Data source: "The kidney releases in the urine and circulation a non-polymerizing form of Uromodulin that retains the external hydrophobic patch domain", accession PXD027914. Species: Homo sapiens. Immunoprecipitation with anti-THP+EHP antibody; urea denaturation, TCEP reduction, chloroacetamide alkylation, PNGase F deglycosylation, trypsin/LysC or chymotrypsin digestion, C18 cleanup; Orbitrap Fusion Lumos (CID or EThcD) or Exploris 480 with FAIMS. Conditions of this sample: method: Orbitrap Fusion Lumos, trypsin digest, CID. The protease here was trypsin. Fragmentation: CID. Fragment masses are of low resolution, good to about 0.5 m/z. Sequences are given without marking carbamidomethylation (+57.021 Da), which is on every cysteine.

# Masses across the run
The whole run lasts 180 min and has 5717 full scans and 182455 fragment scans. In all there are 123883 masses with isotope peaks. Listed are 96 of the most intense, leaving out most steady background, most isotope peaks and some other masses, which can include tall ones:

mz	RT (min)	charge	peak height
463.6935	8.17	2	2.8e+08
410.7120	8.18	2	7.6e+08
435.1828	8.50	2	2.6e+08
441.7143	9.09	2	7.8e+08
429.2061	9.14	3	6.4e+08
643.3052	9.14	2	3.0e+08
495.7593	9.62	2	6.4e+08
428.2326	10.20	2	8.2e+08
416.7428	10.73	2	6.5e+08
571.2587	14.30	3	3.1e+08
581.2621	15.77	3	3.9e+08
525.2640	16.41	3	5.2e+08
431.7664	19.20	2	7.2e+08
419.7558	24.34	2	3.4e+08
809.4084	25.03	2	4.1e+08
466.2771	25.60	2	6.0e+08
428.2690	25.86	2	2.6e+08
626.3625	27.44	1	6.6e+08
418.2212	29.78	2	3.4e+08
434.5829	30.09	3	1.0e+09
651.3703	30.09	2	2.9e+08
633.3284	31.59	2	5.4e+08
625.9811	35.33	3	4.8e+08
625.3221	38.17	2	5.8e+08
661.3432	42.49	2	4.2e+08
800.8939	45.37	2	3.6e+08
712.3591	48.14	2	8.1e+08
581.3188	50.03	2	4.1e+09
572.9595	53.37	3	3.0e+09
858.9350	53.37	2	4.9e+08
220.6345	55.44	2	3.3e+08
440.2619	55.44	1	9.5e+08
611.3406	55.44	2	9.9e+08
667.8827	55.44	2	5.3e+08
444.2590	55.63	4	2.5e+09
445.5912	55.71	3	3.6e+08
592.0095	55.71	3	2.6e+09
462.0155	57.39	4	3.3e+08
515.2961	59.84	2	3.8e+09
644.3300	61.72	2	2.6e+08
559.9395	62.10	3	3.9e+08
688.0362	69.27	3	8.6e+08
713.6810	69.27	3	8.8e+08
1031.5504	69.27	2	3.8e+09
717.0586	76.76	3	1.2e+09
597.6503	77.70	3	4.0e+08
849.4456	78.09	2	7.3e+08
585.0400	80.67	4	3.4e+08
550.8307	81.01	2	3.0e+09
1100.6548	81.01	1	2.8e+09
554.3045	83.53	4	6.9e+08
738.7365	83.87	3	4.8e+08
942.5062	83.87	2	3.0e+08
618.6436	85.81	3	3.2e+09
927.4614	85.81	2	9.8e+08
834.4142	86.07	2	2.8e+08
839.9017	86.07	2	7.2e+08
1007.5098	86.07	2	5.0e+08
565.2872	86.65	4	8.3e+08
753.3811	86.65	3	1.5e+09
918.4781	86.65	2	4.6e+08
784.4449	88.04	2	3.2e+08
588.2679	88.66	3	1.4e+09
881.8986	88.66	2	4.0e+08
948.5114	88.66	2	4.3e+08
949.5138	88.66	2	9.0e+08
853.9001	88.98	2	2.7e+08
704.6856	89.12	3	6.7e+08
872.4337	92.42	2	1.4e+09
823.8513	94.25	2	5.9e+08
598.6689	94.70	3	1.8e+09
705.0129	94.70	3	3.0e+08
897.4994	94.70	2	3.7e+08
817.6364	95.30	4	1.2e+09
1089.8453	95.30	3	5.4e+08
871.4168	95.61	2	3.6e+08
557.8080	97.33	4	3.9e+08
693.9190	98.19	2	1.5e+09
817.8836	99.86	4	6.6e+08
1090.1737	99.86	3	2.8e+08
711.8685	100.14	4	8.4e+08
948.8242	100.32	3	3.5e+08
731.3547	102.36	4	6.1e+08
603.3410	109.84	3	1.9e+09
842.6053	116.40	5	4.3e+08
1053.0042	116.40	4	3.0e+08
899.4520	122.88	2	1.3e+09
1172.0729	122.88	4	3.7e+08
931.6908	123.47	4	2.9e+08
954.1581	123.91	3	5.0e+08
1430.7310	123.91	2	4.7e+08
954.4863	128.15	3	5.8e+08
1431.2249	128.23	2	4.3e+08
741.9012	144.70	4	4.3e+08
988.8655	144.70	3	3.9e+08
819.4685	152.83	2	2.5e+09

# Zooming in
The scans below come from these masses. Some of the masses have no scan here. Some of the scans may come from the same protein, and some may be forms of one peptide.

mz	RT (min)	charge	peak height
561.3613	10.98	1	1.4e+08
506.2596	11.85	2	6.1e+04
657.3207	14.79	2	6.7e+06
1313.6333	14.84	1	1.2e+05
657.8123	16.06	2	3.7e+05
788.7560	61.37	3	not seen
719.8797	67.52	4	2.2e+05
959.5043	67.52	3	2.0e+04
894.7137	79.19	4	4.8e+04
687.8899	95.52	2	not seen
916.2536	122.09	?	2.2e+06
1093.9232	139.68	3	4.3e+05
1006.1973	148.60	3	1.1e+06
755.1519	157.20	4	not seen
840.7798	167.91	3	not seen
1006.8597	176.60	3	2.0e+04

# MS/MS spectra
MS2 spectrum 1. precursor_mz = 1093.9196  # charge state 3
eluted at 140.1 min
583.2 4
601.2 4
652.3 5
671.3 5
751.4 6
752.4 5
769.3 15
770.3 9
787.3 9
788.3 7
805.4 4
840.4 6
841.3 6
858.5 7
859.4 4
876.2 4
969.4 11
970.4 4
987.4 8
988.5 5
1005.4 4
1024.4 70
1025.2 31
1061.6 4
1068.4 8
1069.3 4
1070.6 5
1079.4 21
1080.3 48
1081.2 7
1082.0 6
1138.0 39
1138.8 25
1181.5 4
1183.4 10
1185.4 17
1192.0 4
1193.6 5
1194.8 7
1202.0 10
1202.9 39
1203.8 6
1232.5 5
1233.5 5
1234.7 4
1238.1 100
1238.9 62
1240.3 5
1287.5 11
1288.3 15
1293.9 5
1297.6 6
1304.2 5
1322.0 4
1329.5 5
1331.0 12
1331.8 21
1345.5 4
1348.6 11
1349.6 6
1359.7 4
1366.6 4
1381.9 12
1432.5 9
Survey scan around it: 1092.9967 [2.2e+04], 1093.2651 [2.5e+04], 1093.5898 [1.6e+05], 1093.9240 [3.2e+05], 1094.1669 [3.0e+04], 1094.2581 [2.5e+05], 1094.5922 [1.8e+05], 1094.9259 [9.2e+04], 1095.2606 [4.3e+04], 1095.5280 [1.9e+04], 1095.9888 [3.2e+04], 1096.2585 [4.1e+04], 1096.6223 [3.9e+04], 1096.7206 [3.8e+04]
Peak labels:
1024.4	y18++
1138.0	y20++
1202.9	y21++
1238.1	y22++
1287.5	y23++
1331.0	y24++
1381.9	y25++
1432.5	y26++
805.4	b7
1005.4	b9
1232.5	b11
1329.5	b12
601.2	b5-H2O
787.3	b7-H2O
858.5	b8-H2O
987.4	b9-H2O
859.4	b8-H2O iso1
988.5	b9-H2O iso1
1233.5	b11 iso1
Rank 1: ETWTTSVAEVQPSVLQVVN(deam)LPLVERPVCK
Est. probability: 45%
Alternative assignments: ETWTTSVAEVQPSVLQ(deam)VVNLPLVERPVCK (prob. 30%)
The site of the modification is ambiguous.
Protein: Prothrombin (F2, P00735, Bos taurus), a common contaminant, if the peptide is right

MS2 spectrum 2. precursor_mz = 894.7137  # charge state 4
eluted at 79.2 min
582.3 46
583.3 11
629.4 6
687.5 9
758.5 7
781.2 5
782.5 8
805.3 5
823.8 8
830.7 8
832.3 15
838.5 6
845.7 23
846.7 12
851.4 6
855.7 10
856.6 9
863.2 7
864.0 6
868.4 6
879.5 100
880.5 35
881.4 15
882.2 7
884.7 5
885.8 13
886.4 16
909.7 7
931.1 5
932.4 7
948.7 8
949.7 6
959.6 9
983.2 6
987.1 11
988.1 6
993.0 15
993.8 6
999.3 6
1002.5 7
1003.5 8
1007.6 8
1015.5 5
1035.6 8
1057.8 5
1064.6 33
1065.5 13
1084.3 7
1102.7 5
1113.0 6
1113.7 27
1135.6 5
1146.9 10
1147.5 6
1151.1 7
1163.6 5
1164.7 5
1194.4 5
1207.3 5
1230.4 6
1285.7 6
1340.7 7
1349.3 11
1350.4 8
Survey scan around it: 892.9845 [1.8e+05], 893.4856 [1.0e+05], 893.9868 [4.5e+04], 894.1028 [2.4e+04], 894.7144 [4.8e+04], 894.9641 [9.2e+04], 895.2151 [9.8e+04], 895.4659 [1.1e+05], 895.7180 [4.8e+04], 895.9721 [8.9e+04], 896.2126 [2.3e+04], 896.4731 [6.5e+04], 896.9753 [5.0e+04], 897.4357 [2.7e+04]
Peak labels:
582.3	y6
782.5	y8
879.5	y9
1007.6	y10
1064.6	y11
1163.6	y12
687.5	y14++
830.7	y17++
948.7	y19++
1146.9	y35+++
629.4	b6
886.4	b9
1015.5	b10
1207.3	b24++
1349.3	b27++
868.4	b9-H2O
583.3	y6 iso1
880.5	y9 iso1
1065.5	y11 iso1
Rank 1: HTFSGVASVESSSGEAFHVGKTPIVGQPSIPGGPVR
Est. probability: 99%
Protein: Alpha-2-HS-glycoprotein (AHSG, P12763, Bos taurus), a common contaminant

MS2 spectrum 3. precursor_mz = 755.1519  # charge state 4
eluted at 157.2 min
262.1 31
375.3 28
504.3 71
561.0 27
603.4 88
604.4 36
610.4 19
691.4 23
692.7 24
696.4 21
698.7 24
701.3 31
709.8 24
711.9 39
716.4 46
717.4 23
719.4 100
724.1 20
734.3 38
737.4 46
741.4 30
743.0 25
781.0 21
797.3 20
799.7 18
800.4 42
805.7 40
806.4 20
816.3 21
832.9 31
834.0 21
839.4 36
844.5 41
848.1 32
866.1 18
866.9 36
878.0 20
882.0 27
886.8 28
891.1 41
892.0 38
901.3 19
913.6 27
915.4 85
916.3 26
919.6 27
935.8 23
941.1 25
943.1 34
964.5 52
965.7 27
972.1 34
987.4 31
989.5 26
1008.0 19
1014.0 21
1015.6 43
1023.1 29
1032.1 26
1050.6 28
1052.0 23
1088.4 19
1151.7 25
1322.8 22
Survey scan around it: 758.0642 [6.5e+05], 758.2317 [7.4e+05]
Peak labels:
262.1	y2
375.3	y3
504.3	y4
603.4	y5
716.4	y6
844.5	y7
561.0	y9++
891.1	y16++
964.5	y17++
1050.6	y19++
989.5	b10
711.9	b14++
1151.7	b22++
604.4	y5 iso1
717.4	y6 iso1
Rank 1: VVHAVEVALATFNAESN(deam)GSYLQLVEISR
Est. probability: 70%
Alternative assignments: VVHAVEVALATFNAESNGSYLQLVEISR selected as M+1 (prob. 25%)
Protein: Alpha-2-HS-glycoprotein (AHSG, P12763, Bos taurus), a common contaminant

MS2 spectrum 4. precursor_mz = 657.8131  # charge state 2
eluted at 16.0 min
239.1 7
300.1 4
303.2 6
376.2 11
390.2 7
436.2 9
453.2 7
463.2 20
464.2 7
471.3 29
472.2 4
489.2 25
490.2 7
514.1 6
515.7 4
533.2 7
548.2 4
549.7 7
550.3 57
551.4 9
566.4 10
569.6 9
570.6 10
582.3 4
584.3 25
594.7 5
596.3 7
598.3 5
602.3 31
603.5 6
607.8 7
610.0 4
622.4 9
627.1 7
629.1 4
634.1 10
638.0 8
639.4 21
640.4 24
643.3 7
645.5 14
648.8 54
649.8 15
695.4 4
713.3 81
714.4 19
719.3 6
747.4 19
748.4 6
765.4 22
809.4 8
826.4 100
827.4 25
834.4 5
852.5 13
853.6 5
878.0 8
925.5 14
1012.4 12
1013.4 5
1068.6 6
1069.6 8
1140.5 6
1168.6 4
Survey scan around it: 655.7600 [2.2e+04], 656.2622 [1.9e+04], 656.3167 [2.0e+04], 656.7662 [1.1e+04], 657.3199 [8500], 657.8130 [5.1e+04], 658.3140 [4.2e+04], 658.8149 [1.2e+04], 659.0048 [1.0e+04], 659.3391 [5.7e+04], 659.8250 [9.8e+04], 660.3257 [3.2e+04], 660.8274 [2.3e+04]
Peak labels:
376.2	y3
463.2	y4
550.3	y5
713.3	y6
826.4	y7
925.5	y8
1012.4	y9
303.2	b3
390.2	b4
489.2	b5
602.3	b6
765.4	b7
852.5	b8
1168.6	b11
533.2	y5-NH3
809.4	y7-NH3
471.3	b5-H2O
584.3	b6-H2O
747.4	b7-H2O
834.4	b8-H2O
648.8	prec-H2O++
464.2	y4 iso1
490.2	b5 iso1
551.4	y5 iso1
603.5	b6 iso1
714.4	y6 iso1
827.4	y7 iso1
853.6	b8 iso1
1013.4	y9 iso1
Rank 1: SSQSVLYSSNN(deam)K
Est. probability: 75%
Alternative assignments: SSQSVLYSSN(deam)NK (prob. 25%)
The site of the modification is ambiguous.
Protein: Immunoglobulin kappa variable 4-1 (IGKV4-1, P06312)

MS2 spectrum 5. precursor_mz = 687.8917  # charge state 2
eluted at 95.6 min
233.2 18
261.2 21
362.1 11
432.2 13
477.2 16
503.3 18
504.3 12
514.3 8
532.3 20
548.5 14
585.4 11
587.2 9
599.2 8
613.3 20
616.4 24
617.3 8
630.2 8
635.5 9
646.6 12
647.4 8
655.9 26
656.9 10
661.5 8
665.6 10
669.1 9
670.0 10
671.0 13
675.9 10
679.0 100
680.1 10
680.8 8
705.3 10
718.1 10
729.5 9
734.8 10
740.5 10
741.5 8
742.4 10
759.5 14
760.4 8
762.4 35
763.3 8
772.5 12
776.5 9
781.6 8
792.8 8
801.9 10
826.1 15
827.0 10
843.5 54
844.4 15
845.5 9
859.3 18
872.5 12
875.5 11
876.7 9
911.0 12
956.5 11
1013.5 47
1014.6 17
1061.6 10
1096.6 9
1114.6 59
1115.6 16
Peak labels:
503.3	y4
616.4	y5
772.5	y6
956.5	y8
1013.5	y9
362.1	b3
759.5	b7
872.5	b8
585.4	b6-H2O
742.4	b7-NH3
679.0	prec-H2O++
617.3	y5 iso1
760.4	b7 iso1
1014.6	y9 iso1
Rank 1: FVDGALRLDQLK
Est. probability: 95%
Protein: DIS3-like exonuclease 2 (DIS3L2, Q8IYB7)

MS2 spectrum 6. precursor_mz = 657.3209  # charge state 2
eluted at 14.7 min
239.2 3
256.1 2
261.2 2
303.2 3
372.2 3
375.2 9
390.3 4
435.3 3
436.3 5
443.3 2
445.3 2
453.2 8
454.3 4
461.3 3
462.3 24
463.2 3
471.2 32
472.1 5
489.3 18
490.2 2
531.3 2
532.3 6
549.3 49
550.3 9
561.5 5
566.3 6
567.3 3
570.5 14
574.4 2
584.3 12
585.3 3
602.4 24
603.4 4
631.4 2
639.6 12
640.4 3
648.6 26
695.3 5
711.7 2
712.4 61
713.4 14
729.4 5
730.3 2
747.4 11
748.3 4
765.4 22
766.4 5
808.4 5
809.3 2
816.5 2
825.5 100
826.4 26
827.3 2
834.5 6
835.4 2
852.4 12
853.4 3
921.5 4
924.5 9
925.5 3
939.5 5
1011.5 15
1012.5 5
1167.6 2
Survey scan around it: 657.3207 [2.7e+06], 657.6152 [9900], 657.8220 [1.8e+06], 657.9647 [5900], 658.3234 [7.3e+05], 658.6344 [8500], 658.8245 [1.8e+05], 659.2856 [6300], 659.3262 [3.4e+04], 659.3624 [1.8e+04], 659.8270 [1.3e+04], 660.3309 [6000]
Peak labels:
261.2	y2
375.2	y3
462.3	y4
549.3	y5
712.4	y6
825.5	y7
924.5	y8
1011.5	y9
570.5	y10++
303.2	b3
390.3	b4
489.3	b5
602.4	b6
765.4	b7
852.4	b8
939.5	b9
1167.6	b11
445.3	y4-NH3
531.3	y5-H2O
532.3	y5-NH3
695.3	y6-NH3
808.4	y7-NH3
372.2	b4-H2O
471.2	b5-H2O
584.3	b6-H2O
747.4	b7-H2O
834.5	b8-H2O
921.5	b9-H2O
461.3	a5
648.6	prec-H2O++
463.2	y4 iso1
472.1	b5-H2O iso1
490.2	b5 iso1
550.3	y5 iso1
603.4	b6 iso1
713.4	y6 iso1
766.4	b7 iso1
809.3	y7-NH3 iso1
826.4	y7 iso1
853.4	b8 iso1
925.5	y8 iso1
1012.5	y9 iso1
Rank 1: SSQSVLYSSNNK
Est. probability: 99%
Protein: Immunoglobulin kappa variable 4-1 (IGKV4-1, P06312)

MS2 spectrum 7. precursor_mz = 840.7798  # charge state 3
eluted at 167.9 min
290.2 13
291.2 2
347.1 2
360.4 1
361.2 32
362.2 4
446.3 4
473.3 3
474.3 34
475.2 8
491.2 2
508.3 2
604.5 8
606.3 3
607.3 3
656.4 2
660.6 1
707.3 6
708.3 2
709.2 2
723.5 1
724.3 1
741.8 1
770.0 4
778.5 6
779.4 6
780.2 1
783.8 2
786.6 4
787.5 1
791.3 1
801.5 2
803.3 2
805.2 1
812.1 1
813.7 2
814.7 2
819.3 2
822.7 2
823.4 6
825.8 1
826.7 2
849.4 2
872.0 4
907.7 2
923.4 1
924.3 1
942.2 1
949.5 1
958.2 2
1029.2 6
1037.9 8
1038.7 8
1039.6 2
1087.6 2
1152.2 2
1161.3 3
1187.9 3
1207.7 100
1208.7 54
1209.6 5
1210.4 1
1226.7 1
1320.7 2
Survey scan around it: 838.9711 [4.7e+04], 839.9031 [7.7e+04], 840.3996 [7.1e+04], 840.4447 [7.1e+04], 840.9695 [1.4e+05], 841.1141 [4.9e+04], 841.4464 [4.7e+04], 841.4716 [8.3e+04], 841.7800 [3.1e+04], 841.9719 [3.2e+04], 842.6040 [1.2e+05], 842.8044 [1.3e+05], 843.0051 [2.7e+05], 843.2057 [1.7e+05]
Peak labels: no ion series assigned
Rank 1: no confident match

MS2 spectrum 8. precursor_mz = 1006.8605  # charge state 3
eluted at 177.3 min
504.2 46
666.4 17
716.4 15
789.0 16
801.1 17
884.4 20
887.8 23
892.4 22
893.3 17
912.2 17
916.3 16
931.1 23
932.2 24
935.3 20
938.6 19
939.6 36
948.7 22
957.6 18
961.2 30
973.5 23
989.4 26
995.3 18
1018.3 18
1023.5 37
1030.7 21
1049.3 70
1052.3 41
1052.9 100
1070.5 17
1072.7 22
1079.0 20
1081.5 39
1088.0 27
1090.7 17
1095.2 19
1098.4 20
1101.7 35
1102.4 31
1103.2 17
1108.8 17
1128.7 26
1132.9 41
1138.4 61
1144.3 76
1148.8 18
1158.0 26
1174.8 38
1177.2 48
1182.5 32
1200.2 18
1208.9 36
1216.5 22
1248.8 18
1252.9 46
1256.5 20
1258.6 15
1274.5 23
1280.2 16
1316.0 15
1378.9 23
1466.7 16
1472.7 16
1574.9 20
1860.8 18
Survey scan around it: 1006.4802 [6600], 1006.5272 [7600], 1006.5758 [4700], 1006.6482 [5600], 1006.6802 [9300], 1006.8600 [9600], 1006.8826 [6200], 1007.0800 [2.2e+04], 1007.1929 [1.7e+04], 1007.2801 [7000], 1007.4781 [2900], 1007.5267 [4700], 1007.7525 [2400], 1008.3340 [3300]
Peak labels:
504.2	y4
716.4	y6
957.6	y8
1466.7	y13
1256.5	y23++
973.5	y27+++
989.4	b10
1090.7	b11
1088.0	b21++
1378.9	b26++
1072.7	b11-H2O
1248.8	b24-H2O++
Rank 1: VVHAVEVALATFNAESN(deam)GSYLQLVEISR selected as M+1
Est. probability: 45%
Protein: Alpha-2-HS-glycoprotein (AHSG, P12763, Bos taurus), a common contaminant, if the peptide is right

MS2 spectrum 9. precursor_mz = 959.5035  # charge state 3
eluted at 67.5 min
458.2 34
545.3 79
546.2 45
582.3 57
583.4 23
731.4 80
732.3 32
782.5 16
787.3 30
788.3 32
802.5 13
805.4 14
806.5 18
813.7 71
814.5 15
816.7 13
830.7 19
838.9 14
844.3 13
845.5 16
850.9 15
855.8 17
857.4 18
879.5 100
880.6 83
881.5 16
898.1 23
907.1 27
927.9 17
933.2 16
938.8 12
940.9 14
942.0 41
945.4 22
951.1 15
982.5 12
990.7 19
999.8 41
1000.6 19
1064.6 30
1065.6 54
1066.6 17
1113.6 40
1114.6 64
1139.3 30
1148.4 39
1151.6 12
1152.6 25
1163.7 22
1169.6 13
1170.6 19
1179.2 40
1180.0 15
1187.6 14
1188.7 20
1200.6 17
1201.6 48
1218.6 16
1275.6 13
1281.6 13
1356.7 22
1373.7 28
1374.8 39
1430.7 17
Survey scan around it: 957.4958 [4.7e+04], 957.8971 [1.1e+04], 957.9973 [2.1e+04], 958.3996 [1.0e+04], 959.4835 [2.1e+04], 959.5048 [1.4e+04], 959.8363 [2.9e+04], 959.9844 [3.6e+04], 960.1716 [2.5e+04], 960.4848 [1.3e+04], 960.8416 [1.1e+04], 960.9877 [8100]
Relative to scan 2, the neutral mass is about 699.34 Da lighter. Shared peaks include that scan's y6, y8, y9, y11, y12 and y17++. Moved by the same mass, divided by the ion's charge: that scan's b24++ to 857.4 (b17++ here), b27++ to 999.8 (b20++ here).
Peak labels:
582.3	y6
782.5	y8
879.5	y9
1064.6	y11
1163.7	y12
1373.7	y14
830.7	y17++
1281.6	y26++
857.4	b17++
907.1	b18++
999.8	b20++
1148.4	b23++
1139.3	b23-H2O++
1187.6	b24-H2O++
583.4	y6 iso1
Rank 1: SVESSSGEAFHVGKTPIVGQPSIPGGPVR
Est. probability: 90%
Protein: Alpha-2-HS-glycoprotein (AHSG, P12763, Bos taurus), a common contaminant

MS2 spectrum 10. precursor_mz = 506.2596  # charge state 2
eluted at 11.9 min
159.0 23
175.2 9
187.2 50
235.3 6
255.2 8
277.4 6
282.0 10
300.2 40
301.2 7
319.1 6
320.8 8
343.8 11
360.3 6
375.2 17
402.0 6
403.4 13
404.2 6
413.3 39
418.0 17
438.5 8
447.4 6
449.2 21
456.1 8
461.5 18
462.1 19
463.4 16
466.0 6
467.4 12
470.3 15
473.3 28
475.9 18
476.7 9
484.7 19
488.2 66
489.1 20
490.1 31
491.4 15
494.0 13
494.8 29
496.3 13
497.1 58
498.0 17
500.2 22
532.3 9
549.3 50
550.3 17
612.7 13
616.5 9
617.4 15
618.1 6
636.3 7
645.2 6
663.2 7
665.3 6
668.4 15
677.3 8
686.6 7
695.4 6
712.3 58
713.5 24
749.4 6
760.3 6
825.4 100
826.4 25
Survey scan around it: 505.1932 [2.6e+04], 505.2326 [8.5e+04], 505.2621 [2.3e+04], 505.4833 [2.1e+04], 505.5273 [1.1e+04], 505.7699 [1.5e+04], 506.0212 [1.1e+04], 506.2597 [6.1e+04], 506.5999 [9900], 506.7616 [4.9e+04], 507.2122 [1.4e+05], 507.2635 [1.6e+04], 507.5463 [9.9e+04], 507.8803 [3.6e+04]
Relative to scan 6, this peptide measures about 302.12 Da lighter. Recurring here: scan 6's y3, y4, y5, y6 and y7. Shifted by that mass: that scan's b5 to 187.2 (b2 here), b6 to 300.2 (b3 here).
Peak labels:
375.2	y3
462.1	y4
549.3	y5
712.3	y6
825.4	y7
413.3	y7++
187.2	b2
300.2	b3
695.4	y6-NH3
532.3	b5-H2O
159.0	a2
497.1	prec-H2O++
713.5	y6 iso1
826.4	y7 iso1
Rank 1: SVLYSSNNK
Est. probability: 99%
Protein: Immunoglobulin kappa variable 4-1 (IGKV4-1, P06312)

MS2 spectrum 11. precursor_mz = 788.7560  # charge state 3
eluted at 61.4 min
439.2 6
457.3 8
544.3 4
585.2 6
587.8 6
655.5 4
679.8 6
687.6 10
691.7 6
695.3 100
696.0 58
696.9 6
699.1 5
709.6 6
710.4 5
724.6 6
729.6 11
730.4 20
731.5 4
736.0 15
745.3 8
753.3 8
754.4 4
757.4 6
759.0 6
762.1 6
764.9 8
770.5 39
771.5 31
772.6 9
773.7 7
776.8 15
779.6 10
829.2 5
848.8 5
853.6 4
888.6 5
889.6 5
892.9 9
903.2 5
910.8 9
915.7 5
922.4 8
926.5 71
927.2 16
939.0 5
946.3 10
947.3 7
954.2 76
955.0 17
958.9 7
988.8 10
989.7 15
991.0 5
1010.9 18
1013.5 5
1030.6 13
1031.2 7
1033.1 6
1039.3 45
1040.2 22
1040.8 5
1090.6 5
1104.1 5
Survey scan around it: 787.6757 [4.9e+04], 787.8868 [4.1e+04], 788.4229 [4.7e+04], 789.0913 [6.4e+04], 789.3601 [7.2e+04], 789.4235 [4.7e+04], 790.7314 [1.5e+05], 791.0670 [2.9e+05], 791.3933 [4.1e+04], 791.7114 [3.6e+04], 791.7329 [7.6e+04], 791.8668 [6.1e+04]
Peak labels:
853.6	y14++
910.8	y15++
954.2	y16++
1039.3	y18++
736.0	y19+++
457.3	b5
544.3	b6
439.2	b5-H2O
1010.9	b18++ or y17++
Rank 1: ASQGISNYLAWYQQKPGKVPK selected as M+1
Est. probability: 50%
Alternative assignments: ASQGISN(deam)YLAWYQQKPGKVPK (prob. 15%)
Either deamidation, or the instrument picked a heavier isotope.
Protein: Immunoglobulin kappa variable 1-27 (IGKV1-27, A0A075B6S5), if the peptide is right

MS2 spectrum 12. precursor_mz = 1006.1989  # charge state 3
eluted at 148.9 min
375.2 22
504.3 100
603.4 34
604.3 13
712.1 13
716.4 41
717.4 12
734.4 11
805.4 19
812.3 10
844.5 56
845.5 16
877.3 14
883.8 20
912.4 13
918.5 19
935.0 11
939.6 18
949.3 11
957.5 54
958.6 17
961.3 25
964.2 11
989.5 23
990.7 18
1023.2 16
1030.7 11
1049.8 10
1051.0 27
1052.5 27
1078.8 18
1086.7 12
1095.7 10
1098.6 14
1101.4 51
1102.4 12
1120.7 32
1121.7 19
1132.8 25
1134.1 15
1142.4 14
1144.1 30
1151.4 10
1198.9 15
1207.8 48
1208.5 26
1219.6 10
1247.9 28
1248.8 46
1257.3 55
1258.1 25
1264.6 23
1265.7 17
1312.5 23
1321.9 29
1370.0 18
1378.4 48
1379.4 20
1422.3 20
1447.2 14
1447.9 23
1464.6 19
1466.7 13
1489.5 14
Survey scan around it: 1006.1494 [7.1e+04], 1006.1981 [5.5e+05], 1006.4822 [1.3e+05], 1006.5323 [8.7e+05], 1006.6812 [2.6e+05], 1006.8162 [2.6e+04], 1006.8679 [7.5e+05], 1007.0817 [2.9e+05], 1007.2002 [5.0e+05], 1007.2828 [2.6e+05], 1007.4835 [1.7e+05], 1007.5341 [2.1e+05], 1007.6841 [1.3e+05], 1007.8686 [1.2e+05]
Peak labels:
375.2	y3
504.3	y4
603.4	y5
716.4	y6
844.5	y7
957.5	y8
1120.7	y9
1264.6	y11
964.2	y17++
734.4	b7
805.4	b8
918.5	b9
989.5	b10
712.1	b14++
949.3	b19++
1030.7	b20++
1151.4	b22++
1257.3	b24++
1321.9	b25++
1378.4	b26++
939.6	y8-H2O
1207.8	y10 or b23++
604.3	y5 iso1
717.4	y6 iso1
845.5	y7 iso1
958.6	y8 iso1
990.7	b10 iso1
1121.7	y9 iso1
1265.7	y11 iso1
Rank 1: VVHAVEVALATFNAESNGSYLQLVEISR
Est. probability: 99%
Protein: Alpha-2-HS-glycoprotein (AHSG, P12763, Bos taurus), a common contaminant

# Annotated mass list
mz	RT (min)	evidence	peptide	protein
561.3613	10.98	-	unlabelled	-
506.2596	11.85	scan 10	SVLYSSNNK	IGKV4-1
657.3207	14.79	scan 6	SSQSVLYSSNNK	IGKV4-1
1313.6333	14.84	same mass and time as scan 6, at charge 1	SSQSVLYSSNNK	IGKV4-1
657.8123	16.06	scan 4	SSQSVLYSSNN(deam)K (site uncertain)	IGKV4-1
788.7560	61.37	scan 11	ASQGISNYLAWYQQKPGKVPK selected as M+1 (uncertain)	IGKV1-27, if the peptide is right
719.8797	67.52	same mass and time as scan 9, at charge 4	SVESSSGEAFHVGKTPIVGQPSIPGGPVR	AHSG of Bos taurus, a contaminant
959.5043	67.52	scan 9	SVESSSGEAFHVGKTPIVGQPSIPGGPVR	AHSG of Bos taurus, a contaminant
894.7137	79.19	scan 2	HTFSGVASVESSSGEAFHVGKTPIVGQPSIPGGPVR	AHSG of Bos taurus, a contaminant
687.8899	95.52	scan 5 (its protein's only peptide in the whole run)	FVDGALRLDQLK	DIS3L2 (rests on one peptide)
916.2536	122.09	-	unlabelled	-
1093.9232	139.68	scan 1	ETWTTSVAEVQPSVLQVVN(deam)LPLVERPVCK (only a guess)	F2 of Bos taurus, a contaminant, if the peptide is right
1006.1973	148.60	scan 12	VVHAVEVALATFNAESNGSYLQLVEISR	AHSG of Bos taurus, a contaminant
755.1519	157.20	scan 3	VVHAVEVALATFNAESN(deam)GSYLQLVEISR (modification uncertain)	AHSG of Bos taurus, a contaminant
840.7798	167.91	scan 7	unlabelled	-
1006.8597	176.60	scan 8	VVHAVEVALATFNAESN(deam)GSYLQLVEISR selected as M+1 (only a guess)	AHSG of Bos taurus, a contaminant, if the peptide is right

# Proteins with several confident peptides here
- Scans 2, 3, 9 and 12: 3 peptides of Alpha-2-HS-glycoprotein (AHSG, P12763, Bos taurus), a common contaminant. These scans cover residues 160-187 and 313-348 of its 359 residues. Scan 8 may belong here too.
- Scans 4, 6 and 10: 2 peptides of Immunoglobulin kappa variable 4-1 (IGKV4-1, P06312). These scans cover residues 45-56 of its 121 residues.